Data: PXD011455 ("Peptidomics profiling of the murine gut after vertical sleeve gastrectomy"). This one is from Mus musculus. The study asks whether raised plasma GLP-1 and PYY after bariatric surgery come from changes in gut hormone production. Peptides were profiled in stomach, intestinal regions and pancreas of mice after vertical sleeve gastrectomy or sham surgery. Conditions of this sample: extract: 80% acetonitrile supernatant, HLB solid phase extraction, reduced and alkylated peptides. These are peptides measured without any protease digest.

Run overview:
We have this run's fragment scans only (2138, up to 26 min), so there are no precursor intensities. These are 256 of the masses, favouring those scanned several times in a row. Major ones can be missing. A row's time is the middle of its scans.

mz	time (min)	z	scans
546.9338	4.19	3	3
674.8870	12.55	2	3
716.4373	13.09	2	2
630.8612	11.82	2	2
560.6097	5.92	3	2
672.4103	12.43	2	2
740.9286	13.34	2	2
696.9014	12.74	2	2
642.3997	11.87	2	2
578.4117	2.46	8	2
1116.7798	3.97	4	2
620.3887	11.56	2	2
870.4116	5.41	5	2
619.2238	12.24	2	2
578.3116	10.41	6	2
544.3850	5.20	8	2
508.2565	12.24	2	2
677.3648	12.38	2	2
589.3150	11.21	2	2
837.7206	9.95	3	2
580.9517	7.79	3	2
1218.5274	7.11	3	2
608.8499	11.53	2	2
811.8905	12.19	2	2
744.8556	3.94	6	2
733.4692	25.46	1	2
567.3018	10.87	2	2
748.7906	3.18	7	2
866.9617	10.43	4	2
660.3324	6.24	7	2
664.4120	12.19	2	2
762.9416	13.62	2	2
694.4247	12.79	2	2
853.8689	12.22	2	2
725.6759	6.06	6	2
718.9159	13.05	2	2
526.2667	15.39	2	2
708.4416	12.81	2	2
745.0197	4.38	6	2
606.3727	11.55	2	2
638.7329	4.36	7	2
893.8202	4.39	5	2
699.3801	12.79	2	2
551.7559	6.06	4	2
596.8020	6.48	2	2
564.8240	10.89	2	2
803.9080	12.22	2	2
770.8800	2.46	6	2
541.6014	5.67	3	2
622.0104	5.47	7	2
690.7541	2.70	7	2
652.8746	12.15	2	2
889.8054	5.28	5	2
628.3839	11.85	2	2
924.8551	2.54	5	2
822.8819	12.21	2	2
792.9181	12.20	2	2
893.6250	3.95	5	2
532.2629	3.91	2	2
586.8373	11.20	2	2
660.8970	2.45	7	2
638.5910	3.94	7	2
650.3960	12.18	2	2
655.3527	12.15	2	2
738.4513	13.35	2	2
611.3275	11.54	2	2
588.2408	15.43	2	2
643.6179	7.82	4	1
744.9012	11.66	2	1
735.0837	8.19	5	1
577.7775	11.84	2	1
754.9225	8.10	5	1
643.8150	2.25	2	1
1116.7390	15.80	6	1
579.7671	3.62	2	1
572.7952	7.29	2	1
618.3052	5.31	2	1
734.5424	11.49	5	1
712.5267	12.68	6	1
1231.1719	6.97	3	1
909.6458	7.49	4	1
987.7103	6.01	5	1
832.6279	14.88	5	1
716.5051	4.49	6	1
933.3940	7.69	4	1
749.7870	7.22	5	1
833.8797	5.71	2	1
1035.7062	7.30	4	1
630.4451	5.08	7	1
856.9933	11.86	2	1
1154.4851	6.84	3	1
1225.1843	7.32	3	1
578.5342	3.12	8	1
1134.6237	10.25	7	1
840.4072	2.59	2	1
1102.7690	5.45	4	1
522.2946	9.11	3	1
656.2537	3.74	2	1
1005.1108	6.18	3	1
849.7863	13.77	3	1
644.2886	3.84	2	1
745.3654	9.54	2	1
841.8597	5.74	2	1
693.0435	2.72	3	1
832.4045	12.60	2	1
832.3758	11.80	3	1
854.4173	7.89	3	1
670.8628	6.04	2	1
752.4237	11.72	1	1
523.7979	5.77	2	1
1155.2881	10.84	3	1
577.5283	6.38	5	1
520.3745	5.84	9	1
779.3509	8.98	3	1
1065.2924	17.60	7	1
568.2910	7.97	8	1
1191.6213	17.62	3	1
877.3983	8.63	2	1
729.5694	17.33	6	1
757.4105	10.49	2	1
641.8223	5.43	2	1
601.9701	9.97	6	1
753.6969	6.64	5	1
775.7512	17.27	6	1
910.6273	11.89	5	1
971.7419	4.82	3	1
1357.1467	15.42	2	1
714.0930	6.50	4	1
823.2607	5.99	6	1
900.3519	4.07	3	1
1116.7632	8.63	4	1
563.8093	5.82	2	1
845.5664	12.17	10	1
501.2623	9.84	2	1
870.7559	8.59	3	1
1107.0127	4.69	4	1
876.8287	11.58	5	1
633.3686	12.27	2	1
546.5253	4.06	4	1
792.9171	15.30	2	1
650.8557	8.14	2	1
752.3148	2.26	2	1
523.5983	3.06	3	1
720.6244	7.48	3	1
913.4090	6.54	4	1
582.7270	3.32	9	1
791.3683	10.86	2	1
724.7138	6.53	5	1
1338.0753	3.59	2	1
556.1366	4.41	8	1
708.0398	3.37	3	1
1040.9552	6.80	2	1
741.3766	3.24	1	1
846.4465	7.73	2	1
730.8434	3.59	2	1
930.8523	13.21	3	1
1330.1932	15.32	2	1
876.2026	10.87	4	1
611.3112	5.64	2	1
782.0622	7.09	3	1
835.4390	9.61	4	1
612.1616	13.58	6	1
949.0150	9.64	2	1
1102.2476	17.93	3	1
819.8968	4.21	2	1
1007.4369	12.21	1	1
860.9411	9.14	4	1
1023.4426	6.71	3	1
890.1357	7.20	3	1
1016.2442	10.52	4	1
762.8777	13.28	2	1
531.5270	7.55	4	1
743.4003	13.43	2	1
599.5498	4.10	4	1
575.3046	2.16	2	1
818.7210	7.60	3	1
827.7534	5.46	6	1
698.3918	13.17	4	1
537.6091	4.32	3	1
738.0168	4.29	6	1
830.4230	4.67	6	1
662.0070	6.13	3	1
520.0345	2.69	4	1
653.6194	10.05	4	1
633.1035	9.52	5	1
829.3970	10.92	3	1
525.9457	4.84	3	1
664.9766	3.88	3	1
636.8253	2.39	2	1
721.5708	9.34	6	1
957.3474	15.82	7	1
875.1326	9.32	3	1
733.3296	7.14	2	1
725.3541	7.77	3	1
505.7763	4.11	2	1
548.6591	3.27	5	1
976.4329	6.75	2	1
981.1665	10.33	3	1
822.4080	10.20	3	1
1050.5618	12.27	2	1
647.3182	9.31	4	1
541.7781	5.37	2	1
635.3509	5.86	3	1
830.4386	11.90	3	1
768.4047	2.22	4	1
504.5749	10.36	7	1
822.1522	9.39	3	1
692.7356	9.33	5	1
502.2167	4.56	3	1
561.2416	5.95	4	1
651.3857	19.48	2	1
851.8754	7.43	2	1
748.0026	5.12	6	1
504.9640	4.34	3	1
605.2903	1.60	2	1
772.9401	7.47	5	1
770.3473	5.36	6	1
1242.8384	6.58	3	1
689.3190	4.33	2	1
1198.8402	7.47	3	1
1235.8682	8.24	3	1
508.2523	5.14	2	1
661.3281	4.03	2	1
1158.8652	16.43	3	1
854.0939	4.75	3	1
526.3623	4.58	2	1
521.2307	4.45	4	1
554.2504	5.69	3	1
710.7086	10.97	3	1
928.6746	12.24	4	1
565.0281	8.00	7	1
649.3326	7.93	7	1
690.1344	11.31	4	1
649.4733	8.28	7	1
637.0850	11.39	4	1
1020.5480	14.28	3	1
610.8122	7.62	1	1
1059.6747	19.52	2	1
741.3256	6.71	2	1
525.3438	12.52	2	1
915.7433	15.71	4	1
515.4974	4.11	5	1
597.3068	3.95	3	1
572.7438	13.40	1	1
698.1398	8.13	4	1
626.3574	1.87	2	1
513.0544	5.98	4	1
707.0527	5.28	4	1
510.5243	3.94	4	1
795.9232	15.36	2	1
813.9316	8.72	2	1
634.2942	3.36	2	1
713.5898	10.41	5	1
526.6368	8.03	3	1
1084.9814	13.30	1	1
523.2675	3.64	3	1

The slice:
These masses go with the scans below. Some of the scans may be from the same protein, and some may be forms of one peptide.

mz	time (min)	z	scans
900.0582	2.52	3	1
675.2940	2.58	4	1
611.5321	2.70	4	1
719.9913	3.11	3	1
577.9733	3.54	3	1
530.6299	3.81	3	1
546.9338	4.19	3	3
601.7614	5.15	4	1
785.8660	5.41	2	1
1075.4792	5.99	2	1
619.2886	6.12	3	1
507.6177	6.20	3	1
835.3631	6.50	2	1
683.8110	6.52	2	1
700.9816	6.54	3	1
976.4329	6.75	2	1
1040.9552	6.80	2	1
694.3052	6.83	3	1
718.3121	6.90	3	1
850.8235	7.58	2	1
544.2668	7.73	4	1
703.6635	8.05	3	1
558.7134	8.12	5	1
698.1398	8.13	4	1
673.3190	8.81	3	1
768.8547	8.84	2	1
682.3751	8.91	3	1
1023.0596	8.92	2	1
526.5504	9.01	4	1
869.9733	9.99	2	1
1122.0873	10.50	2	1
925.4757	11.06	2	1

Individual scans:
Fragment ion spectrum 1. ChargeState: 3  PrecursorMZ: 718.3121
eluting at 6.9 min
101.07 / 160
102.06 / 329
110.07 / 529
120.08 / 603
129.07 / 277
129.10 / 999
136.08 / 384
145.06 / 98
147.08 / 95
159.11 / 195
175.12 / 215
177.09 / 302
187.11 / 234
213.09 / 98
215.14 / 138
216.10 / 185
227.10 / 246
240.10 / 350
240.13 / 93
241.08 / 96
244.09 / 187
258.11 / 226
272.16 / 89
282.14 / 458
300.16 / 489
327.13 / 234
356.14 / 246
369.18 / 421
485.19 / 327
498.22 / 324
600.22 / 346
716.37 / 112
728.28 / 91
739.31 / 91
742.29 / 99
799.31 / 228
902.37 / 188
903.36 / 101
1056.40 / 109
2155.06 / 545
Peak annotations:
| m/z | ion |
|---|---|
| 101.07 | Imm-Q |
| 102.06 | a1 |
| 120.08 | Imm-F |
| 177.09 | y2 |
| 216.10 | y3-H2O |
| 240.10 | b2-H2O |
| 241.08 | b2-NH3 |
| 258.11 | b2 |
| 356.14 | PEE internal |
| 485.19 | PEEE internal |
| 600.22 | PEEED internal |
| 728.28 | PEEEDQ internal |
| 742.29 | b6 |
| 1056.40 | b9 |
Rank 1: EQPEEEDQAVSVSFGGTEGSA
Confidence: 0.60

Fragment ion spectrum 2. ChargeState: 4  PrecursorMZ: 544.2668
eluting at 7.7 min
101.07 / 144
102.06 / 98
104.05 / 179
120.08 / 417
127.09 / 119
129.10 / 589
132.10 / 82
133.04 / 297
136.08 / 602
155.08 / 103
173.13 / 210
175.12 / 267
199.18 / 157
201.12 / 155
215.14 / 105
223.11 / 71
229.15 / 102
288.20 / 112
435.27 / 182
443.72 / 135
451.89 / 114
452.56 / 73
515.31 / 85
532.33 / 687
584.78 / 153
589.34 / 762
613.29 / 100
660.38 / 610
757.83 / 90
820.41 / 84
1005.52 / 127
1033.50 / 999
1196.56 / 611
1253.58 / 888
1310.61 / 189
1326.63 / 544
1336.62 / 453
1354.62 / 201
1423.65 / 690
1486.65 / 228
Peak annotations:
| m/z | ion |
|---|---|
| 102.06 | Imm-E |
| 120.08 | Imm-F |
| 127.09 | GP-CO internal |
| 133.04 | Imm-C(cam) |
| 136.08 | Imm-Y |
| 155.08 | GP internal |
| 175.12 | y1 |
| 288.20 | y2 |
| 435.27 | y3 |
| 443.72 | b7++ |
| 532.33 | y4 |
| 589.34 | y5 |
| 660.38 | y6 |
| 757.83 | b12++ |
| 820.41 | y7 |
| 1033.50 | b8 |
| 1196.56 | b9 |
| 1253.58 | b10 |
| 1326.63 | a11 |
| 1336.62 | b11-H2O |
| 1354.62 | b11 |
Rank 1: RC(cam)NRGELFYGTC(cam)AGPFLR
Confidence: 0.99

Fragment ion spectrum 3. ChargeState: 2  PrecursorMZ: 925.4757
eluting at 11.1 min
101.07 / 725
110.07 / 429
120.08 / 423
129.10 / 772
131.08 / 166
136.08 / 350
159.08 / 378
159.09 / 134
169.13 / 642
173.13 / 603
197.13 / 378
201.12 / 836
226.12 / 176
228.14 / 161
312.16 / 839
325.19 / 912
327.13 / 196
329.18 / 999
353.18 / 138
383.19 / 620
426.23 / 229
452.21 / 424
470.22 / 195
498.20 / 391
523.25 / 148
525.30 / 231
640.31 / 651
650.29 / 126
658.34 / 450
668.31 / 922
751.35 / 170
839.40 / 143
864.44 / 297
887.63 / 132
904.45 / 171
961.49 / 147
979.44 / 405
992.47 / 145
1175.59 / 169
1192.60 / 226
Peak annotations:
| m/z | ion |
|---|---|
| 101.07 | Imm-Q |
| 173.13 | a2 |
| 201.12 | b2 |
| 312.16 | b3-NH3 |
| 325.19 | VQP internal |
| 327.13 | GPDG internal |
| 329.18 | b3 |
| 383.19 | PDGL internal |
| 426.23 | b4 |
| 470.22 | PVDAS internal |
| 498.20 | PMGPD internal |
| 525.30 | b5 |
| 658.34 | y7 |
| 1192.60 | b12 |
Rank 1: TVQPVPMGPDGLPVDASAV
Confidence: 0.90

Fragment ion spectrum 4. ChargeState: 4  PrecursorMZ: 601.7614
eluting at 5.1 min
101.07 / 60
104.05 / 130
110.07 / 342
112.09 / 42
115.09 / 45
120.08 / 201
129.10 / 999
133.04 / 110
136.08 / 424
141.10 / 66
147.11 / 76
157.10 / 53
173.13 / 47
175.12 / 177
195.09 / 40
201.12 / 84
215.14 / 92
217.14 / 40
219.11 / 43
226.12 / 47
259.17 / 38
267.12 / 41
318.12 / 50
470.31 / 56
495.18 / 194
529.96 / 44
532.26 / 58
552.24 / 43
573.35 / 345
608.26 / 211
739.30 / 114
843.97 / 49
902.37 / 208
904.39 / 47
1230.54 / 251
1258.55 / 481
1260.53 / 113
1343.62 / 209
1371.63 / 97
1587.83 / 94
Peak annotations:
| m/z | ion |
|---|---|
| 104.05 | Imm-M |
| 110.07 | Imm-H |
| 112.09 | Imm-R-NH3 |
| 133.04 | Imm-C(cam) |
| 136.08 | Imm-Y |
| 175.12 | y1 |
| 195.09 | GH internal |
| 318.12 | y2-NH3 |
| 495.18 | y3 |
| 552.24 | b10-H2O++ |
| 608.26 | y4 |
| 739.30 | y5 |
| 902.37 | y6 |
| 1230.54 | a11 |
| 1258.55 | b11 |
| 1343.62 | a12 |
| 1371.63 | b12 |
Rank 1: ERMNGTC(cam)SKGHLMYMLC(cam)C(cam)R
Confidence: 0.90

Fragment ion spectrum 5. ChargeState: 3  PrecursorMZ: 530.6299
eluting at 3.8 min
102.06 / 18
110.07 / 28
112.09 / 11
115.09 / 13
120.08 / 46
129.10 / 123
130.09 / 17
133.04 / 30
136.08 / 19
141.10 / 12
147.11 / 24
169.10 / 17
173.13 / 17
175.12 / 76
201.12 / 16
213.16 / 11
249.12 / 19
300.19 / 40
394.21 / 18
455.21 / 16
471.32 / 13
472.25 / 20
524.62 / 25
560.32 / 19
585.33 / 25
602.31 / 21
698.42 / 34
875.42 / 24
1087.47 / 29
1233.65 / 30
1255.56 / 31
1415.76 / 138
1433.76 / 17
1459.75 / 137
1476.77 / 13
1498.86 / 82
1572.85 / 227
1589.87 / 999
Peak annotations:
| m/z | ion |
|---|---|
| 112.09 | Imm-R-NH3 |
| 133.04 | Imm-C(cam) |
| 173.13 | a2 |
| 175.12 | y1 |
| 201.12 | b2 |
| 472.25 | b4 |
| 524.62 | parent-H2O+++ |
| 585.33 | b5 |
| 602.31 | y4-NH3 |
| 698.42 | b6 |
| 875.42 | y6-NH3 |
| 1233.65 | y9 |
| 1415.76 | b11 |
| 1459.75 | y11-NH3 |
| 1476.77 | y11 |
| 1589.87 | parent |
Rank 1: LSRDLIC(cam)LC(cam)RKR
Confidence: 0.99

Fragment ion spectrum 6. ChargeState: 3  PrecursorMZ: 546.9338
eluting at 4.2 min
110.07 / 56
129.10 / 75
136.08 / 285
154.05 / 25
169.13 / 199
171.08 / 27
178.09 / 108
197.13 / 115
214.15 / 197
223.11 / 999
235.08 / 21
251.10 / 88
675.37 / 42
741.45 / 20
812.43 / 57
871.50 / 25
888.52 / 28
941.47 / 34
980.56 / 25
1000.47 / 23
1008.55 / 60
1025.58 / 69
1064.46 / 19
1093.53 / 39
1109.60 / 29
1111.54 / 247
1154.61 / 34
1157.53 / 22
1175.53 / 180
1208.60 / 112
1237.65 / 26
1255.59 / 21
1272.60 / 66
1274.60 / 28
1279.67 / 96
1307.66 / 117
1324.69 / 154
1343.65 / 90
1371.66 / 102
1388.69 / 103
Peak annotations:
| m/z | ion |
|---|---|
| 110.07 | Imm-H |
| 136.08 | Imm-Y |
| 214.15 | y2 |
| 223.11 | a2 |
| 235.08 | SM(ox) internal |
| 251.10 | b2 |
| 741.45 | y6 |
| 871.50 | y7-NH3 |
| 888.52 | y7 |
| 1008.55 | y8-NH3 |
| 1025.58 | y8 |
| 1237.65 | y10-CH4SO |
| 1324.69 | y11-CH4SO |
| 1371.66 | y11-NH3 |
| 1388.69 | y11 |
Rank 1: SYSM(ox)EHFRWGKPV-(amid)
Confidence: 0.99

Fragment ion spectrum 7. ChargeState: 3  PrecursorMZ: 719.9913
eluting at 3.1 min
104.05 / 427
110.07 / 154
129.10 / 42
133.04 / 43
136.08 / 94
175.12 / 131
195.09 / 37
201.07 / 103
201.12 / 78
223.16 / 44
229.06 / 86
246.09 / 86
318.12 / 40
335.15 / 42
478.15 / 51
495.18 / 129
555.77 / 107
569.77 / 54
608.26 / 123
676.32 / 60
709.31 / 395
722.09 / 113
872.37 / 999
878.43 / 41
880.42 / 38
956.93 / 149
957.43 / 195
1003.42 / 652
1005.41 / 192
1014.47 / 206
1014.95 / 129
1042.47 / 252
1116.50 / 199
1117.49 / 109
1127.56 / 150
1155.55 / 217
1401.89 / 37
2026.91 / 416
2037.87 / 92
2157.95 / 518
Peak annotations:
| m/z | ion |
|---|---|
| 104.05 | Imm-M |
| 110.07 | Imm-H |
| 133.04 | Imm-C(cam) |
| 136.08 | Imm-Y |
| 175.12 | y1 |
| 195.09 | GH internal |
| 229.06 | b2-NH3 |
| 246.09 | b2 |
| 318.12 | y2-NH3 |
| 335.15 | y2 |
| 478.15 | y3-NH3 |
| 495.18 | y3 |
| 569.77 | b10-NH3++ |
| 608.26 | y4 |
| 709.31 | y5 |
| 872.37 | y6 |
| 956.93 | y15++ |
| 957.43 | y15++ 13C |
| 1003.42 | y7 |
| 1014.47 | a9 |
| 1042.47 | b9 |
| 1116.50 | y8 |
| 1127.56 | a10 |
| 1155.55 | b10 |
| 2026.91 | y16 |
| 2157.95 | parent |
Rank 1: MNGTC(cam)RKGHLMYTLC(cam)C(cam)R
Confidence: 0.99

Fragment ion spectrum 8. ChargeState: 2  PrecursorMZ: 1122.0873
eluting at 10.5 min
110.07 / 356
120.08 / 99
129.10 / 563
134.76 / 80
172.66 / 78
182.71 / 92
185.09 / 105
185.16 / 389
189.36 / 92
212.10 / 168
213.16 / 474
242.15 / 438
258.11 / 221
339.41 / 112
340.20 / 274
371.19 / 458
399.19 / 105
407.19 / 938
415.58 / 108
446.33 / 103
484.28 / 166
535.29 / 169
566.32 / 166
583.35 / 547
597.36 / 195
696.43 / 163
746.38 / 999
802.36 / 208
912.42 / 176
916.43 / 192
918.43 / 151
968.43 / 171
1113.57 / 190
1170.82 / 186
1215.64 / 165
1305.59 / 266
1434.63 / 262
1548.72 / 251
Peak annotations:
| m/z | ion |
|---|---|
| 120.08 | Imm-F |
| 185.09 | PS internal |
| 185.16 | a2 |
| 212.10 | PN internal |
| 213.16 | b2 |
| 242.15 | LQ internal |
| 258.11 | QE internal |
| 340.20 | PNK internal |
| 371.19 | LQE internal |
| 407.19 | y4 |
| 484.28 | LQEI internal |
| 535.29 | y5 |
| 566.32 | b5-NH3 |
| 583.35 | b5 |
| 696.43 | b6 |
| 746.38 | y7 |
| 918.43 | y9 |
| 1113.57 | parent-NH3++ |
| 1305.59 | y13 |
| 1434.63 | y14 |
Rank 1: LVLQEILESDGKGDPNKPSGF
Confidence: 0.90

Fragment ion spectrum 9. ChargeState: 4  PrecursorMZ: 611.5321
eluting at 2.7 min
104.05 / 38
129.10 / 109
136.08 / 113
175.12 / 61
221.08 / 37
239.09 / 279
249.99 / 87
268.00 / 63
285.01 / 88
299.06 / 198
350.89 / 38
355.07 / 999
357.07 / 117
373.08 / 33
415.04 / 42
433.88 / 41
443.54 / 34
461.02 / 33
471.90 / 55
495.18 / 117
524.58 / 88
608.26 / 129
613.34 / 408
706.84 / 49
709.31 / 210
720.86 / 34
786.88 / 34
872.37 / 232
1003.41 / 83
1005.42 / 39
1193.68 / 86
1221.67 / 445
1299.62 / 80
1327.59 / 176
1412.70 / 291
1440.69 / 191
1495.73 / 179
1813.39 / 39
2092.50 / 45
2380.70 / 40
Against scan 7, this peptide measures about 285.15 Da heavier. Shared peaks include that scan's y1, y3, y4, y5, y6 and y7. Shifted by that mass: scan 7's b9 to 1327.59 (b11 here), b10 to 1440.69 (b12 here).
Peak annotations:
| m/z | ion |
|---|---|
| 104.05 | Imm-M |
| 136.08 | Imm-Y |
| 175.12 | y1 |
| 495.18 | y3 |
| 524.58 | b13+++ |
| 608.26 | y4 |
| 709.31 | y5 |
| 720.86 | b12++ |
| 872.37 | y6 |
| 1003.41 | y7 |
| 1005.42 | b8 |
| 1299.62 | a11 |
| 1327.59 | b11 |
| 1412.70 | a12 |
| 1440.69 | b12 |
Rank 1: ERMNGTC(cam)RKGHLMYTLC(cam)C(cam)R
Confidence: 0.90

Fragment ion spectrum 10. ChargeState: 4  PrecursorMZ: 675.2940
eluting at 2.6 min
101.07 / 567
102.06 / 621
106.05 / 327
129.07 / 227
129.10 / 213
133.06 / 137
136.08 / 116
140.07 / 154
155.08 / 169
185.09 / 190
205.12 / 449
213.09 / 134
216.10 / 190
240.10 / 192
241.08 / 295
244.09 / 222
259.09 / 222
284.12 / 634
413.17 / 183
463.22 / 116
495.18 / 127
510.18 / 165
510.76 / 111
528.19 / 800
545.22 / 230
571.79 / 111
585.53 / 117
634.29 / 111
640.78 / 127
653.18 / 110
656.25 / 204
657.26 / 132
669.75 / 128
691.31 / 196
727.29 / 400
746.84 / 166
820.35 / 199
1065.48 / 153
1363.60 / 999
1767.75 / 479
Peak annotations:
| m/z | ion |
|---|---|
| 101.07 | Imm-Q |
| 102.06 | Imm-E |
| 106.05 | y1 |
| 185.09 | a2 |
| 205.12 | y2 |
| 213.09 | b2 |
| 284.12 | PGE internal |
| 413.17 | PGEE internal |
| 463.22 | b4 |
| 528.19 | PGEED internal |
| 640.78 | b11++ |
| 656.25 | PGEEDQ internal |
| 691.31 | b12++ |
| 746.84 | b13-H2O++ |
| 820.35 | b14++ |
| 1065.48 | b9 |
| 1363.60 | b12-H2O |
| 1767.75 | b15 |
Rank 1: DPIHKTDEETNTEEQPGEEDQAVS
Confidence: 0.90

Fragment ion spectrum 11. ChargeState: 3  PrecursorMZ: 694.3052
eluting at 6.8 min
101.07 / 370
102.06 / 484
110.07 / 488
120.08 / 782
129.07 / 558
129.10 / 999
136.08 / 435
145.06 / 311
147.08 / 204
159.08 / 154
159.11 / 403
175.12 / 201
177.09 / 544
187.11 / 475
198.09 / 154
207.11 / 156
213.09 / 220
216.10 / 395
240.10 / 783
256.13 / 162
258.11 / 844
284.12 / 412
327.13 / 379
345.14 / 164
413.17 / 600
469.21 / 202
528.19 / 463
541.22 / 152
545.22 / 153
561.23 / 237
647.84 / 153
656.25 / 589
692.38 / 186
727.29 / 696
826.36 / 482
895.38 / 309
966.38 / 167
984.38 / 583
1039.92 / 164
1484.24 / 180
Peak annotations:
| m/z | ion |
|---|---|
| 101.07 | Imm-Q |
| 102.06 | a1 |
| 120.08 | Imm-F |
| 159.08 | y2-H2O |
| 177.09 | y2 |
| 216.10 | y3-H2O |
| 240.10 | b2-H2O |
| 258.11 | b2 |
| 284.12 | PGE internal |
| 345.14 | y4-H2O |
| 413.17 | PGEE internal |
| 528.19 | PGEED internal |
| 541.22 | b5 |
| 656.25 | PGEEDQ internal |
| 966.38 | b9-H2O |
| 984.38 | b9 |
Rank 1: EQPGEEDQAVSVSFGGTEGSA
Confidence: 0.60

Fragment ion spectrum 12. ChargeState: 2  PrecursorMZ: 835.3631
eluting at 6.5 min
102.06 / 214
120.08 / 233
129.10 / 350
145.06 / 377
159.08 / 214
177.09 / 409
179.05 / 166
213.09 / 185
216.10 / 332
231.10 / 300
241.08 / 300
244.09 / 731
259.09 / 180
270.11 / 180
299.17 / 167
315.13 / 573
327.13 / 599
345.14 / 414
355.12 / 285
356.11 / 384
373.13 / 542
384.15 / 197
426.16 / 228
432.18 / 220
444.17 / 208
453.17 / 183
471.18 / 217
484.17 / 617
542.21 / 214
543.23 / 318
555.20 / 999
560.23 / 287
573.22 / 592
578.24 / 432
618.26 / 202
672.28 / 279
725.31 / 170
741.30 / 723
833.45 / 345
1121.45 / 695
Peak annotations:
| m/z | ion |
|---|---|
| 102.06 | a1 |
| 120.08 | Imm-F |
| 145.06 | GS internal |
| 159.08 | y2-H2O |
| 177.09 | y2 |
| 216.10 | y3-H2O |
| 231.10 | a2 |
| 241.08 | b2-H2O |
| 244.09 | DQ internal |
| 259.09 | b2 |
| 299.17 | QAV internal |
| 315.13 | DQA internal |
| 345.14 | y4-H2O |
| 355.12 | EDQ-H2O internal |
| 356.11 | b3-H2O |
| 373.13 | EDQ internal |
| 444.17 | EDQA internal |
| 484.17 | b4-H2O |
| 555.20 | b5-H2O |
| 560.23 | y7-H2O |
| 573.22 | b5 |
| 578.24 | y7 |
| 672.28 | b6 |
| 725.31 | y8 |
| 741.30 | b7-H2O |
Rank 1: EEDQAVSVSFGGTEGSA
Confidence: 0.90

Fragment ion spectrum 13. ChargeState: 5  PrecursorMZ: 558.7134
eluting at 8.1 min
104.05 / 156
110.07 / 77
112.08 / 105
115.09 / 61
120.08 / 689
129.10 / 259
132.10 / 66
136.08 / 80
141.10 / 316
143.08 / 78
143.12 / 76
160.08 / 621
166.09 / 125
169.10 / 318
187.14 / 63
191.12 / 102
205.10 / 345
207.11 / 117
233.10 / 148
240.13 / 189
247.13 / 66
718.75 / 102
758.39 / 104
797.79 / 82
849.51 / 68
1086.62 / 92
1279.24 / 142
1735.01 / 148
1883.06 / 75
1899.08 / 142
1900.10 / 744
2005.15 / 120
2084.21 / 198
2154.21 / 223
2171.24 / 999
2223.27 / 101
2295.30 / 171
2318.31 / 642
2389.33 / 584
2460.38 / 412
Peak annotations:
| m/z | ion |
|---|---|
| 104.05 | Imm-M |
| 115.09 | AA-CO internal |
| 120.08 | Imm-F |
| 141.10 | PA-CO internal |
| 143.08 | AA internal |
| 166.09 | y1 |
| 169.10 | PA internal |
| 205.10 | a2 |
| 233.10 | b2 |
| 240.13 | PAA internal |
| 849.51 | y7 |
| 1279.24 | y22++ |
| 1883.06 | y15-NH3 |
| 1900.10 | y15 |
| 2084.21 | y17 |
| 2154.21 | y18-NH3 |
| 2171.24 | y18 |
| 2318.31 | y19 |
| 2389.33 | y20 |
| 2460.38 | y21 |
Rank 1: MTPAAFSALPRWKQQNIKKEKGLF
Confidence: 0.90

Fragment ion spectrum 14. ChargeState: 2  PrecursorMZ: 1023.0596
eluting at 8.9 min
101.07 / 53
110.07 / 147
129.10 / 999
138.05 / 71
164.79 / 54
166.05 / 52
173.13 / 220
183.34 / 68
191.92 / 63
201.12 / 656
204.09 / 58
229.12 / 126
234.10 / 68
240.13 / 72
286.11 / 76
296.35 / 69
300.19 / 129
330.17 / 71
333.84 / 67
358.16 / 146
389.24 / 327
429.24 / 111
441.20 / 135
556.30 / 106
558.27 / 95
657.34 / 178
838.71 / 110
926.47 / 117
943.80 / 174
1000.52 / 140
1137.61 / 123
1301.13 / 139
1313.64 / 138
Peak annotations:
| m/z | ion |
|---|---|
| 173.13 | a2 |
| 201.12 | b2 |
| 300.19 | b3 |
| 358.16 | VEE internal |
| 389.24 | y3 |
| 429.24 | b4 |
| 558.27 | b5 |
| 657.34 | b6 |
| 1137.61 | b11-H2O |
Rank 1: TVVEEVVDGKVVSSEVKEI
Confidence: 0.90

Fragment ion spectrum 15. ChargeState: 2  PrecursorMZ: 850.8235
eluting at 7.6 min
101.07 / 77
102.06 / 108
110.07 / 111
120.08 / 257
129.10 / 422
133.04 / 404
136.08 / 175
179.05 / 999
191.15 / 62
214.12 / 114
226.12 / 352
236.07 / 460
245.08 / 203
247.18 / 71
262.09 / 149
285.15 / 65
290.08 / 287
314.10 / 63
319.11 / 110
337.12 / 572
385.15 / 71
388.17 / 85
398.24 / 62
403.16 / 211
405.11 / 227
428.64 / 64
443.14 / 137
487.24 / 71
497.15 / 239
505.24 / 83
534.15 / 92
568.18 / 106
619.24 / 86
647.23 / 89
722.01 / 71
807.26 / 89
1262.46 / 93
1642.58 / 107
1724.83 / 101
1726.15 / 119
Peak annotations:
| m/z | ion |
|---|---|
| 102.06 | Imm-E |
| 133.04 | Imm-C(cam) |
| 179.05 | y1 |
| 214.12 | NV internal |
| 236.07 | y2 |
| 245.08 | b2 |
| 262.09 | C(cam)T internal |
| 285.15 | NVA internal |
| 290.08 | EC(cam) internal |
| 319.11 | y3-H2O |
| 337.12 | y3 |
| 385.15 | C(cam)EL-H2O internal |
| 388.17 | C(cam)IN internal |
| 398.24 | INVA internal |
| 403.16 | C(cam)EL internal |
| 405.11 | b3 |
| 487.24 | C(cam)INV internal |
| 497.15 | y4 |
| 534.15 | b4 |
| 568.18 | y5 |
| 619.24 | a5 |
| 647.23 | b5 |
| 807.26 | b6 |
Rank 1: DEC(cam)ELC(cam)INVAC(cam)TGC(cam)
Confidence: 0.99

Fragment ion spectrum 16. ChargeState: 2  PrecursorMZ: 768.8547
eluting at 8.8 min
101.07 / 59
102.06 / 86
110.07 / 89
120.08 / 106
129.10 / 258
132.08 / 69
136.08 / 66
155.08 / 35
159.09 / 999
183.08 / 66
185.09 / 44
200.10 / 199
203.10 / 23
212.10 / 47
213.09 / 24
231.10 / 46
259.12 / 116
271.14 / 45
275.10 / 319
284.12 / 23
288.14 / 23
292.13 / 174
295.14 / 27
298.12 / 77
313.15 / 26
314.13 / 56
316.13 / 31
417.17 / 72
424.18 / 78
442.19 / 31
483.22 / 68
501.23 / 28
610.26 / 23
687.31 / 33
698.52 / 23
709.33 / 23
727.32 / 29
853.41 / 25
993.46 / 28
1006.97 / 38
Peak annotations:
| m/z | ion |
|---|---|
| 101.07 | Imm-Q |
| 102.06 | Imm-E |
| 159.09 | Imm-W |
| 183.08 | b2-NH3 |
| 185.09 | TT-H2O internal |
| 200.10 | b2 |
| 203.10 | TT internal |
| 213.09 | TE-H2O internal |
| 231.10 | TE internal |
| 271.14 | b3 |
| 288.14 | EW-CO internal |
| 292.13 | y2 |
| 298.12 | EW-H2O internal |
| 316.13 | EW internal |
| 417.17 | TEW internal |
| 483.22 | b5-H2O |
| 501.23 | b5 |
| 687.31 | b6 |
Rank 1: AQATEWVGATTEWS
Confidence: 0.90

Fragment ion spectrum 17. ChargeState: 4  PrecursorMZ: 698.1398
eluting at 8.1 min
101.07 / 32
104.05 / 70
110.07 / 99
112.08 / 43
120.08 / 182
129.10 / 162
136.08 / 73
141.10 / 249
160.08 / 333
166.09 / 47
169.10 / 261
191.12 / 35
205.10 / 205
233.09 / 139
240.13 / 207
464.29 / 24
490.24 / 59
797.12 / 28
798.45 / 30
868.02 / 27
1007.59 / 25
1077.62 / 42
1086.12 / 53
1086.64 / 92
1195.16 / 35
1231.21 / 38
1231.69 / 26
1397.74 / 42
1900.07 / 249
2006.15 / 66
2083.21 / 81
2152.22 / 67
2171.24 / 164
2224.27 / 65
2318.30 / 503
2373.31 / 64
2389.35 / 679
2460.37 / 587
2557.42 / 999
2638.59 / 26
The same neutral mass as scan 13, in a different charge state and at about the same time. Recurring here: scan 13's b2, y1, y15, y18, y19, y20 and y21.
Peak annotations:
| m/z | ion |
|---|---|
| 101.07 | Imm-Q |
| 104.05 | Imm-M |
| 120.08 | Imm-F |
| 141.10 | PA-CO internal |
| 166.09 | y1 |
| 169.10 | PA internal |
| 205.10 | a2 |
| 233.09 | b2 |
| 240.13 | PAA internal |
| 464.29 | y4 |
| 797.12 | y20+++ |
| 1077.62 | y18-NH3++ |
| 1086.12 | y18++ |
| 1195.16 | y20++ |
| 1900.07 | y15 |
| 2171.24 | y18 |
| 2318.30 | y19 |
| 2389.35 | y20 |
| 2460.37 | y21 |
| 2557.42 | y22 |
Rank 1: MTPAAFSALPRWKQQNIKKEKGLF
Confidence: 0.90

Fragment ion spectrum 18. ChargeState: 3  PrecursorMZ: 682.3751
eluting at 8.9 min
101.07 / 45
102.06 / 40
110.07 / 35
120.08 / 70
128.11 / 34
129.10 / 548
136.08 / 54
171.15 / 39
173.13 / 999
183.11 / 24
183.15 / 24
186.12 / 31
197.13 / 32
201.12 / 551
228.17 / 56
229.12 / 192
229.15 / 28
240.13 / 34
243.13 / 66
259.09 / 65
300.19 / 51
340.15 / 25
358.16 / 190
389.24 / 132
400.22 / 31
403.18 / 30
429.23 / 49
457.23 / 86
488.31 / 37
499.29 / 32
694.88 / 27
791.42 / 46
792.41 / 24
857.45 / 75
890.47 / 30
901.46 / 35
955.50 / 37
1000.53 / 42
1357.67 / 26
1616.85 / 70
The same neutral mass as scan 14, at another charge and at about the same time. Recurring here: that scan's b2, b3, b4 and y3.
Peak annotations:
| m/z | ion |
|---|---|
| 102.06 | Imm-E |
| 173.13 | a2 |
| 183.11 | b2-H2O |
| 186.12 | GK internal |
| 201.12 | b2 |
| 228.17 | KV internal |
| 229.12 | VE internal |
| 243.13 | y2-H2O |
| 259.09 | EE internal |
| 300.19 | b3 |
| 340.15 | VEE-H2O internal |
| 358.16 | VEE internal |
| 389.24 | y3 |
| 400.22 | VDGK internal |
| 403.18 | VSSE internal |
| 429.23 | b4 |
| 457.23 | VVEE internal |
| 488.31 | y4 |
| 694.88 | y13++ |
| 791.42 | y7 |
| 890.47 | y8 |
| 1616.85 | y15 |
Rank 1: TVVEEVVDGKVVSSEVKEI
Confidence: 0.90

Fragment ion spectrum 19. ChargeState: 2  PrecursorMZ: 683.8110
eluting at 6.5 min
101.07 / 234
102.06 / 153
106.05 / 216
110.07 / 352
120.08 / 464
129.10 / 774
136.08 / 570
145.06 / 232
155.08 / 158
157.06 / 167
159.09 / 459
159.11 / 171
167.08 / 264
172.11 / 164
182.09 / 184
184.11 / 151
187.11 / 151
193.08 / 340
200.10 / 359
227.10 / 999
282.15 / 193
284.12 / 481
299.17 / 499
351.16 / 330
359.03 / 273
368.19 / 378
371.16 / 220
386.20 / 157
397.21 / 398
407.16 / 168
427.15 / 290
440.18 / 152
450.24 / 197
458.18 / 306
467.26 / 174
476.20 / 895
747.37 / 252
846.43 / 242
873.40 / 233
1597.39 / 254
Peak annotations:
| m/z | ion |
|---|---|
| 101.07 | a1 |
| 102.06 | Imm-E |
| 106.05 | y1 |
| 120.08 | Imm-F |
| 172.11 | a2 |
| 182.09 | b2-H2O |
| 193.08 | y2 |
| 200.10 | b2 |
| 282.15 | b3-NH3 |
| 284.12 | PEG internal |
| 299.17 | b3 |
| 368.19 | b4-H2O |
| 371.16 | PEGS internal |
| 386.20 | b4 |
| 407.16 | SFGD internal |
| 458.18 | y5-H2O |
| 467.26 | b5-H2O |
| 476.20 | y5 |
| 873.40 | b9-H2O |
Rank 1: QAVSVSFGDPEGSS
Confidence: 0.90

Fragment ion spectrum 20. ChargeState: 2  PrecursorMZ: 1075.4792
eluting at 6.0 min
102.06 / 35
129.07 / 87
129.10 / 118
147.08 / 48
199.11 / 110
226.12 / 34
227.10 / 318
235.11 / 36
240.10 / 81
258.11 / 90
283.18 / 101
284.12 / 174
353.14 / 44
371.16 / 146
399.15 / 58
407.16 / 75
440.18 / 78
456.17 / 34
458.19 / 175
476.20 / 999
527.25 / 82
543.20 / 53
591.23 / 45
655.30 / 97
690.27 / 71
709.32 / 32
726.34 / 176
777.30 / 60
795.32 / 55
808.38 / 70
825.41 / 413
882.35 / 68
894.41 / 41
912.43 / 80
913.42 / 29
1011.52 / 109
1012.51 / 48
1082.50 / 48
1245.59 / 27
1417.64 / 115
Peak annotations:
| m/z | ion |
|---|---|
| 102.06 | a1 |
| 240.10 | b2-H2O |
| 258.11 | b2 |
| 283.18 | PGK internal |
| 284.12 | PEG internal |
| 371.16 | PEGS internal |
| 399.15 | GDPE internal |
| 407.16 | SFGD internal |
| 458.19 | y5-H2O |
| 476.20 | y5 |
| 527.25 | PGKED internal |
| 591.23 | y6 |
| 655.30 | PGKEDQ internal |
| 777.30 | y8-H2O |
| 795.32 | y8 |
| 882.35 | y9 |
| 1082.50 | b10 |
Rank 1: EQPGKEDQAVSVSFGDPEGSS
Confidence: 0.90

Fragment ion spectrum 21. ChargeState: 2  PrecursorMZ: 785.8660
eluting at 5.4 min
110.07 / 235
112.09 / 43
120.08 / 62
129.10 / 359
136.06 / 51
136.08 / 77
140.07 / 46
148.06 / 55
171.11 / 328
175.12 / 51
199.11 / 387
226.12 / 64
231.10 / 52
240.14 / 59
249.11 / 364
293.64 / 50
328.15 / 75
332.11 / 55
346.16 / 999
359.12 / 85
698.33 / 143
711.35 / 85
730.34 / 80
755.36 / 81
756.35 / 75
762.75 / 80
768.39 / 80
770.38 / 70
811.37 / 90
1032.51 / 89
Peak annotations:
| m/z | ion |
|---|---|
| 148.06 | y1 |
| 171.11 | b2 |
| 199.11 | PT internal |
| 231.10 | y2-H2O |
| 249.11 | y2 |
| 328.15 | y3-H2O |
| 332.11 | TDD internal |
| 346.16 | y3 |
| 359.12 | DDQ internal |
| 698.33 | y7 |
| 755.36 | y8 |
Rank 1: GLTDDQVSGPPSAPTE
Confidence: 0.90

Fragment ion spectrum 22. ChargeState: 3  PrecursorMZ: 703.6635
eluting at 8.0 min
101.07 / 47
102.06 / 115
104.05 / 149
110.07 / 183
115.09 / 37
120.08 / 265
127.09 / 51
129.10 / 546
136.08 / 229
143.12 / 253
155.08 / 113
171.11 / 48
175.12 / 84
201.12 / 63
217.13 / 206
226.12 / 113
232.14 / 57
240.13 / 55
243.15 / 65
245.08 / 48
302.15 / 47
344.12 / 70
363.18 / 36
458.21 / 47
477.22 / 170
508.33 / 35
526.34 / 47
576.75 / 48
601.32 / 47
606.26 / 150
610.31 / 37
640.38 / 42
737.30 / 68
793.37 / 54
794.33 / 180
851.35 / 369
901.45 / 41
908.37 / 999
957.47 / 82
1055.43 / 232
Peak annotations:
| m/z | ion |
|---|---|
| 102.06 | Imm-E |
| 104.05 | Imm-M |
| 120.08 | Imm-F |
| 127.09 | GP-CO internal |
| 143.12 | a2 |
| 155.08 | GP internal |
| 171.11 | b2 |
| 175.12 | y1 |
| 232.14 | y2 |
| 243.15 | NK internal |
| 302.15 | GPF internal |
| 363.18 | y3 |
| 477.22 | y4 |
| 508.33 | b5-H2O |
| 526.34 | b5 |
| 576.75 | y11++ |
| 606.26 | y5 |
| 640.38 | b7 |
| 737.30 | y6 |
| 794.33 | y7 |
| 851.35 | y8 |
| 908.37 | y9 |
| 957.47 | b10 |
| 1055.43 | y10 |
Rank 1: GINKIGGMEGPFGGGMENMGR
Confidence: 0.99

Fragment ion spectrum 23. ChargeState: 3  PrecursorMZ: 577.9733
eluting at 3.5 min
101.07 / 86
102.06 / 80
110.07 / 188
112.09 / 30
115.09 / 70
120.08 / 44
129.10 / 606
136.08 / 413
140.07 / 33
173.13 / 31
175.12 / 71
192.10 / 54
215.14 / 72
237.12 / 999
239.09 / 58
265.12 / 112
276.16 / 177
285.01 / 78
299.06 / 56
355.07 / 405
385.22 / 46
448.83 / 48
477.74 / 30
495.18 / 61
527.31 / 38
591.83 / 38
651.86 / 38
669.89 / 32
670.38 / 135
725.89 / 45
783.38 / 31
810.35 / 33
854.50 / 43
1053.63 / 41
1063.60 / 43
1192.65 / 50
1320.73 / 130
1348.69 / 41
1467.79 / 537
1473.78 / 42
Peak annotations:
| m/z | ion |
|---|---|
| 102.06 | Imm-E |
| 112.09 | Imm-R-NH3 |
| 120.08 | Imm-F |
| 136.08 | Imm-Y |
| 237.12 | a2 |
| 265.12 | b2 |
| 276.16 | y2 |
| 527.31 | y8++ |
| 591.83 | y9++ |
| 669.89 | y11++ |
| 725.89 | y12-NH3++ |
| 854.50 | y6 |
| 1053.63 | y8 |
| 1320.73 | y11-H2O |
| 1467.79 | y12 |
Rank 1: TYEGVEAKRFFKKE
Confidence: 0.90

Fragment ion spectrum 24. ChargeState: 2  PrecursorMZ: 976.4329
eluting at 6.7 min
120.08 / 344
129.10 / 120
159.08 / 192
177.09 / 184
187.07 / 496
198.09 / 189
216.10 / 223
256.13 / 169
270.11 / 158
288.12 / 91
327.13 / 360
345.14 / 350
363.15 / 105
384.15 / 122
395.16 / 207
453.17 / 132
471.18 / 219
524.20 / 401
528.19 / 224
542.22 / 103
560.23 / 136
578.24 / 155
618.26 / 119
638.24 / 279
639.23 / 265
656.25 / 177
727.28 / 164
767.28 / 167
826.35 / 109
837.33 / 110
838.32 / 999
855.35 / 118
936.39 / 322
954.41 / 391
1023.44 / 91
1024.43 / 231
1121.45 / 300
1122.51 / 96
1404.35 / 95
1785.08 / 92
Compared with scan 12, this peptide measures about 282.14 Da heavier. Shared peaks include scan 12's y2 and y7. Shifted by that mass: scan 12's b5 to 855.35 (b8 here), b6 to 954.41 (b9 here).
Peak annotations:
| m/z | ion |
|---|---|
| 120.08 | Imm-F |
| 159.08 | y2-H2O |
| 177.09 | y2 |
| 187.07 | GE internal |
| 216.10 | y3-H2O |
| 270.11 | GTE-H2O internal |
| 288.12 | GTE internal |
| 345.14 | y4-H2O |
| 363.15 | y4 |
| 395.16 | b4-NH3 |
| 524.20 | b5-NH3 |
| 528.19 | PGEED internal |
| 560.23 | y7-H2O |
| 578.24 | y7 |
| 638.24 | b6-H2O |
| 639.23 | b6-NH3 |
| 656.25 | b6 |
| 767.28 | b7-NH3 |
| 837.33 | b8-H2O |
| 838.32 | b8-NH3 |
| 855.35 | b8 |
| 936.39 | b9-H2O |
| 954.41 | b9 |
| 1023.44 | b10-H2O |
| 1024.43 | b10-NH3 |
| 1122.51 | b11-H2O |
Rank 1: QPGEEDQAVSVSFGGTEGSA
Confidence: 0.90

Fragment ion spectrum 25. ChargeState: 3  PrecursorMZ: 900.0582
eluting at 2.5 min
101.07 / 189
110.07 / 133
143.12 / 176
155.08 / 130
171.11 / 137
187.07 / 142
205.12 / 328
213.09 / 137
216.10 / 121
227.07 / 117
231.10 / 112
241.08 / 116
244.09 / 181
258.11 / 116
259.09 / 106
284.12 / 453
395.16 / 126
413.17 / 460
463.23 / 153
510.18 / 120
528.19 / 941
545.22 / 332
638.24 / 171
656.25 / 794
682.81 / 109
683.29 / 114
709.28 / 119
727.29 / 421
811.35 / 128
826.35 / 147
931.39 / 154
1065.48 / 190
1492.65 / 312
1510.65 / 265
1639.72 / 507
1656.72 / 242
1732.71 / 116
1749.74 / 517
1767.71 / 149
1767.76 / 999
Same neutral mass as scan 10, in a different charge state and at about the same time. The peaks in common include scan 10's b2, b4, b9, b15 and y2.
Peak annotations:
| m/z | ion |
|---|---|
| 101.07 | Imm-Q |
| 110.07 | Imm-H |
| 205.12 | y2 |
| 213.09 | b2 |
| 284.12 | PGE internal |
| 413.17 | PGEE internal |
| 463.23 | b4 |
| 528.19 | PGEED internal |
| 656.25 | PGEEDQ internal |
| 682.81 | b12-NH3++ |
| 811.35 | b14-H2O++ |
| 931.39 | y9 |
| 1065.48 | b9 |
| 1492.65 | b13-H2O |
| 1510.65 | b13 |
| 1639.72 | b14 |
| 1749.74 | b15-H2O |
| 1767.76 | b15 |
Rank 1: DPIHKTDEETNTEEQPGEEDQAVS
Confidence: 0.90

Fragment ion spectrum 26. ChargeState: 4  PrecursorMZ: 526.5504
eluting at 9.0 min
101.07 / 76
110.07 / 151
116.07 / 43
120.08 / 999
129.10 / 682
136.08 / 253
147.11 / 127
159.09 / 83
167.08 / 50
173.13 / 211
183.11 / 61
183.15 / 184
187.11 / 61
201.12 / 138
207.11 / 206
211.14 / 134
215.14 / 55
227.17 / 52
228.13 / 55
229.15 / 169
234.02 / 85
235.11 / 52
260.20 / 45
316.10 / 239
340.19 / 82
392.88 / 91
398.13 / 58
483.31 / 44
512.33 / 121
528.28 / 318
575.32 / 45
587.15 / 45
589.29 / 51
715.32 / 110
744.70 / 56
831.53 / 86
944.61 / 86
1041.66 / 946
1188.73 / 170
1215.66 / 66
Peak annotations:
| m/z | ion |
|---|---|
| 101.07 | Imm-Q |
| 120.08 | Imm-F |
| 129.10 | y1-H2O |
| 147.11 | y1 |
| 173.13 | a2 |
| 183.11 | b2-H2O |
| 183.15 | PL-CO internal |
| 187.11 | SV internal |
| 201.12 | b2 |
| 207.11 | SF-CO internal |
| 211.14 | PL internal |
| 228.13 | VQ internal |
| 235.11 | SF internal |
| 260.20 | y2 |
| 340.19 | PLE internal |
| 512.33 | y9-H2O++ |
| 715.32 | b7 |
| 831.53 | y7 |
| 944.61 | y8 |
| 1041.66 | y9 |
| 1188.73 | y10 |
Rank 1: VTVQDGDLSFPLESVKKLK
Confidence: 0.90

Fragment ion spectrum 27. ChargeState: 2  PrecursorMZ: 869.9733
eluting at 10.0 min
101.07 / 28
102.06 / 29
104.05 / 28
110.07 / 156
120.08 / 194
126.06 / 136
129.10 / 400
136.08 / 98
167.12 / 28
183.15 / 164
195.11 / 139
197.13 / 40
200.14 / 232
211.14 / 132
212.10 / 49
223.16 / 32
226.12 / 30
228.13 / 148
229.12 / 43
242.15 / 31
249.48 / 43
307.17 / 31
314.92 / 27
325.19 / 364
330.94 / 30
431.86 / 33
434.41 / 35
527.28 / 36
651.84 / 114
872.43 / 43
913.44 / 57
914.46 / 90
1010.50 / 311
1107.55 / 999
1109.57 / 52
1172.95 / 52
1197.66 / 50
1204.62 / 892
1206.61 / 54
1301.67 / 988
Peak annotations:
| m/z | ion |
|---|---|
| 104.05 | Imm-M |
| 167.12 | PP-CO internal |
| 183.15 | LP-CO internal |
| 195.11 | PP internal |
| 200.14 | a2 |
| 211.14 | LP internal |
| 228.13 | b2 |
| 229.12 | DL internal |
| 307.17 | b3-H2O |
| 325.19 | b3 |
| 913.44 | y9 |
| 1010.50 | y10 |
| 1107.55 | y11 |
| 1204.62 | y12 |
| 1301.67 | y13 |
Rank 1: NLPLPPPPPPRGGDLMA
Confidence: 0.90

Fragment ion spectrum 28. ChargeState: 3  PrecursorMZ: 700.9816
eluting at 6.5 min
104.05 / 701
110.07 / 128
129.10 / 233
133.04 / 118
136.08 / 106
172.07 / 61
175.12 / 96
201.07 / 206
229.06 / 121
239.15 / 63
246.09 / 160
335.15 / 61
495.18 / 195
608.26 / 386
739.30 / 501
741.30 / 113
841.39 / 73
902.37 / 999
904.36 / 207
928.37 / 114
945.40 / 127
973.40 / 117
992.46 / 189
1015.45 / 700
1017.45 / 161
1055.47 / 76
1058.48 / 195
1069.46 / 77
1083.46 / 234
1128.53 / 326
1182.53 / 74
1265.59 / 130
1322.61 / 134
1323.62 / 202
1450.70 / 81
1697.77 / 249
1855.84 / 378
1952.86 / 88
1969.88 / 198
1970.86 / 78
Peak annotations:
| m/z | ion |
|---|---|
| 104.05 | Imm-M |
| 110.07 | Imm-H |
| 133.04 | Imm-C(cam) |
| 136.08 | Imm-Y |
| 172.07 | NG internal |
| 175.12 | y1 |
| 229.06 | b2-NH3 |
| 246.09 | b2 |
| 335.15 | y2 |
| 495.18 | y3 |
| 608.26 | y4 |
| 739.30 | y5 |
| 902.37 | y6 |
| 945.40 | a9 |
| 973.40 | b9 |
| 1015.45 | y7 |
| 1069.46 | b10-NH3 |
| 1128.53 | y8 |
| 1182.53 | b11-NH3 |
| 1265.59 | y9 |
| 1322.61 | y10 |
| 1450.70 | y11 |
| 1697.77 | y13 |
| 1855.84 | y15 |
| 1952.86 | y16-NH3 |
| 1969.88 | y16 |
Rank 1: MNGTC(cam)SKGHLLYMLC(cam)C(cam)R
Confidence: 0.99

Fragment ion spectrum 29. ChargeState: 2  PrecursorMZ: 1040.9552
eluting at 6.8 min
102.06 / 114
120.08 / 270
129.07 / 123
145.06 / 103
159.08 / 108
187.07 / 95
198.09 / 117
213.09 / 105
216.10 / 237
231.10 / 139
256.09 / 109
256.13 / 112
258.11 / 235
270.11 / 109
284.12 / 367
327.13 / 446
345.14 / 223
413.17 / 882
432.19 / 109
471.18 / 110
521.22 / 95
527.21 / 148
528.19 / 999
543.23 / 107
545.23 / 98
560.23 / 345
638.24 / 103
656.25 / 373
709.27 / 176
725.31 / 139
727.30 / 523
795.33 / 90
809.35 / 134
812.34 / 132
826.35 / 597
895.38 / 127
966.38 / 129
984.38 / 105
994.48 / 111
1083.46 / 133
Against scan 12, this peptide measures about 411.18 Da heavier. Recurring here: that scan's y8. Moved by the same mass: scan 12's b5 to 984.38 (b9 here), b6 to 1083.46 (b10 here).
Peak annotations:
| m/z | ion |
|---|---|
| 102.06 | a1 |
| 120.08 | Imm-F |
| 159.08 | y2-H2O |
| 216.10 | y3-H2O |
| 258.11 | b2 |
| 284.12 | PGE internal |
| 345.14 | y4-H2O |
| 413.17 | PGEE internal |
| 521.22 | y6 |
| 528.19 | PGEED internal |
| 560.23 | y7-H2O |
| 656.25 | PGEEDQ internal |
| 725.31 | y8 |
| 812.34 | y9 |
| 966.38 | b9-H2O |
| 984.38 | b9 |
| 1083.46 | b10 |
Rank 1: EQPGEEDQAVSVSFGGTEGSA
Confidence: 0.85

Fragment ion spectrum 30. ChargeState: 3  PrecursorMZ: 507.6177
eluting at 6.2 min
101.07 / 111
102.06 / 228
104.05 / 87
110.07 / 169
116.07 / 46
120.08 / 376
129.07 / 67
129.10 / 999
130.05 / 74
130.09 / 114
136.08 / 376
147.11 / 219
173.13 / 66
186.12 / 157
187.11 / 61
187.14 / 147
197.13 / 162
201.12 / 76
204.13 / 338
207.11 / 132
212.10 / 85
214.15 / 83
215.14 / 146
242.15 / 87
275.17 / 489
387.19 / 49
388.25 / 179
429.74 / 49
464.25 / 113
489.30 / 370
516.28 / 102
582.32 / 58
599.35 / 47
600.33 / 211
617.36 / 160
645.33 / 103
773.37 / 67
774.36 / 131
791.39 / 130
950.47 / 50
Peak annotations:
| m/z | ion |
|---|---|
| 101.07 | a1 |
| 102.06 | Imm-E |
| 129.07 | AG internal |
| 129.10 | y1-H2O |
| 130.09 | y1-NH3 |
| 136.08 | Imm-Y |
| 147.11 | y1 |
| 186.12 | y2-H2O |
| 187.11 | y2-NH3 |
| 187.14 | TL-CO internal |
| 197.13 | TL-H2O internal |
| 204.13 | y2 |
| 214.15 | a2 |
| 215.14 | TL internal |
| 242.15 | b2 |
| 275.17 | y3 |
| 387.19 | b6-H2O++ |
| 388.25 | y4 |
| 489.30 | y5 |
| 516.28 | b4-NH3 |
| 599.35 | y6-H2O |
| 600.33 | y6-NH3 |
| 617.36 | y6 |
| 645.33 | b5-NH3 |
| 773.37 | b6-H2O |
| 774.36 | b6-NH3 |
| 791.39 | b6 |
Rank 1: QIKYEELQTLAGK
Confidence: 0.99

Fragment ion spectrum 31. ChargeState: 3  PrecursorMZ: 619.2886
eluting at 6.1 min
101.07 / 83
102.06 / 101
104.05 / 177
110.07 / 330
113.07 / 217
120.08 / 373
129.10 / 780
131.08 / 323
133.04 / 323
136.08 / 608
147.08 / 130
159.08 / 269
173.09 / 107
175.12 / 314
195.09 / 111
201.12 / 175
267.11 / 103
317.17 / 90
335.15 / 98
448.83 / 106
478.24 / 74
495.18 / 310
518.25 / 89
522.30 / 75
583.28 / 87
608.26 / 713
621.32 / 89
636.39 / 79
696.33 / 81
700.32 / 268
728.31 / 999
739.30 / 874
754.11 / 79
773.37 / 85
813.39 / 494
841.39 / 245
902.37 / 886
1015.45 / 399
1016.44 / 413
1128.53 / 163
Compared with scan 28, the neutral mass is about 245.08 Da lighter. The peaks in common include scan 28's y1, y2, y3, y4, y5, y6, y7 and y8. Shifted by that mass: that scan's b9 to 728.31 (b7 here).
Peak annotations:
| m/z | ion |
|---|---|
| 104.05 | Imm-M |
| 110.07 | Imm-H |
| 131.08 | a2 |
| 133.04 | Imm-C(cam) |
| 136.08 | Imm-Y |
| 159.08 | b2 |
| 175.12 | y1 |
| 195.09 | GH internal |
| 335.15 | y2 |
| 495.18 | y3 |
| 608.26 | y4 |
| 700.32 | a7 |
| 728.31 | b7 |
| 739.30 | y5 |
| 841.39 | b8 |
| 902.37 | y6 |
| 1015.45 | y7 |
| 1128.53 | y8 |
Rank 1: GTC(cam)SKGHLLYMLC(cam)C(cam)R
Confidence: 0.99

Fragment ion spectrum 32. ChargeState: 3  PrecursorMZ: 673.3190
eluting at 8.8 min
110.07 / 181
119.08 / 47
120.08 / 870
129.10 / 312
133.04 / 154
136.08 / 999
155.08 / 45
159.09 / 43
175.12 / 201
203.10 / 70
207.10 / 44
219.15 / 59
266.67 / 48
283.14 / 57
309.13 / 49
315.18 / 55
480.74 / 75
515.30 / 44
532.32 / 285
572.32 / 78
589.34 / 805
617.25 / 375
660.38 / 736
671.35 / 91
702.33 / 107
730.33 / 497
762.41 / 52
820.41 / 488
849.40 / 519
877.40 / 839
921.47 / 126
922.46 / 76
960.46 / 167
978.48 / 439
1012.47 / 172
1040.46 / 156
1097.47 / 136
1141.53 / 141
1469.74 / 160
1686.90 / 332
Compared with scan 2, this peptide measures about 156.10 Da lighter. Shared peaks include scan 2's y1, y4, y5, y6 and y7. Shifted by that mass: scan 2's b8 to 877.40 (b7 here), b9 to 1040.46 (b8 here), b10 to 1097.47 (b9 here).
Peak annotations:
| m/z | ion |
|---|---|
| 120.08 | Imm-F |
| 133.04 | a1 |
| 136.08 | Imm-Y |
| 155.08 | GP internal |
| 175.12 | y1 |
| 266.67 | y4++ |
| 309.13 | b5++ |
| 480.74 | y9-H2O++ |
| 515.30 | y4-NH3 |
| 532.32 | y4 |
| 572.32 | y5-NH3 |
| 589.34 | y5 |
| 617.25 | b5 |
| 660.38 | y6 |
| 702.33 | a6 |
| 730.33 | b6 |
| 820.41 | y7 |
| 849.40 | a7 |
| 877.40 | b7 |
| 921.47 | y8 |
| 960.46 | y9-H2O |
| 978.48 | y9 |
| 1012.47 | a8 |
| 1040.46 | b8 |
| 1097.47 | b9 |
| 1141.53 | y10 |
Rank 1: C(cam)NRGELFYGTC(cam)AGPFLR
Confidence: 0.99

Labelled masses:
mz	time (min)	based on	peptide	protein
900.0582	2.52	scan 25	DPIHKTDEETNTEEQPGEEDQAVS	Defa5
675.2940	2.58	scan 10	DPIHKTDEETNTEEQPGEEDQAVS	Defa5
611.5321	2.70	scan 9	ERMNGTC(cam)RKGHLMYTLC(cam)C(cam)R	Defa3 (or a close relative)
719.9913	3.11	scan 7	MNGTC(cam)RKGHLMYTLC(cam)C(cam)R	Defa3 (or a close relative)
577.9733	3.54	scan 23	TYEGVEAKRFFKKE	Fabp2
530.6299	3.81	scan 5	LSRDLIC(cam)LC(cam)RKR	Defa22
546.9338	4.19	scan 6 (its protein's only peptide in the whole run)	SYSM(ox)EHFRWGKPV-(amid)	Pomc (rests on one peptide)
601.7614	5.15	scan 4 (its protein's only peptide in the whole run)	ERMNGTC(cam)SKGHLMYMLC(cam)C(cam)R	Defa30 (rests on one peptide)
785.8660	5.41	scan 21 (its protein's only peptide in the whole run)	GLTDDQVSGPPSAPTE	Tfg (rests on one peptide)
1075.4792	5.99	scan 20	EQPGKEDQAVSVSFGDPEGSS	Defa23 (or a close relative)
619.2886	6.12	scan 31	GTC(cam)SKGHLLYMLC(cam)C(cam)R	Defa24
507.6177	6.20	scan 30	QIKYEELQTLAGK	Krt8 (or a close relative)
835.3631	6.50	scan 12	EEDQAVSVSFGGTEGSA	Defa29
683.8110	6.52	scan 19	QAVSVSFGDPEGSS	Defa3 (or a close relative)
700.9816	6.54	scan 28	MNGTC(cam)SKGHLLYMLC(cam)C(cam)R	Defa24
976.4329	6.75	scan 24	QPGEEDQAVSVSFGGTEGSA	Defa42
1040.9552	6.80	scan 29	EQPGEEDQAVSVSFGGTEGSA	Defa42
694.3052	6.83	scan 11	EQPGEEDQAVSVSFGGTEGSA (uncertain)	Defa42, if the peptide is right
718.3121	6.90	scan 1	EQPEEEDQAVSVSFGGTEGSA (uncertain)	Defa29, if the peptide is right
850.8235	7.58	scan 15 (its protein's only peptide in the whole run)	DEC(cam)ELC(cam)INVAC(cam)TGC(cam)	Guca2b (rests on one peptide)
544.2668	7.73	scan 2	RC(cam)NRGELFYGTC(cam)AGPFLR	Defa21 (or a close relative)
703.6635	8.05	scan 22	GINKIGGMEGPFGGGMENMGR	Hnrnpm
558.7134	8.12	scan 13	MTPAAFSALPRWKQQNIKKEKGLF	Vil1
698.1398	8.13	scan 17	MTPAAFSALPRWKQQNIKKEKGLF	Vil1
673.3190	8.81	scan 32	C(cam)NRGELFYGTC(cam)AGPFLR	Defa21 (or a close relative)
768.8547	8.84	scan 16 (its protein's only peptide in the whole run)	AQATEWVGATTEWS	Rpsa (rests on one peptide)
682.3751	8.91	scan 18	TVVEEVVDGKVVSSEVKEI	Krt20 (or a close relative)
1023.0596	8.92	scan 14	TVVEEVVDGKVVSSEVKEI	Krt20 (or a close relative)
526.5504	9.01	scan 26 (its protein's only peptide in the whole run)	VTVQDGDLSFPLESVKKLK	Guca2a (rests on one peptide)
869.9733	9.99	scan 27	NLPLPPPPPPRGGDLMA	Hnrnpk
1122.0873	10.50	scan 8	LVLQEILESDGKGDPNKPSGF	Pdlim1
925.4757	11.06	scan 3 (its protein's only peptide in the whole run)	TVQPVPMGPDGLPVDASAV	Ctnnd1 (rests on one peptide)

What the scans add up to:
- Scans 2 and 32: 2 peptides of Alpha-defensin 21 (Defa21, Q8C1P2). These scans cover residues 70-87 of its 93 residues. Each could also come from a close relative.
- Scans 7, 9 and 19: 3 peptides of Alpha-defensin 3 (Defa3, P28310). These scans cover residues 40-53 and 75-93 of its 93 residues. Each could also come from a close relative.
- Scans 24 and 29: 2 peptides of Defensin, alpha, 42 (Defa42, D3YX03). These scans cover residues 33-53 of its 116 residues. Scan 11 may belong here too.
- Scans 28 and 31: 2 peptides of Alpha-defensin 24 (Defa24, Q5G865). These scans cover residues 77-93 of its 93 residues.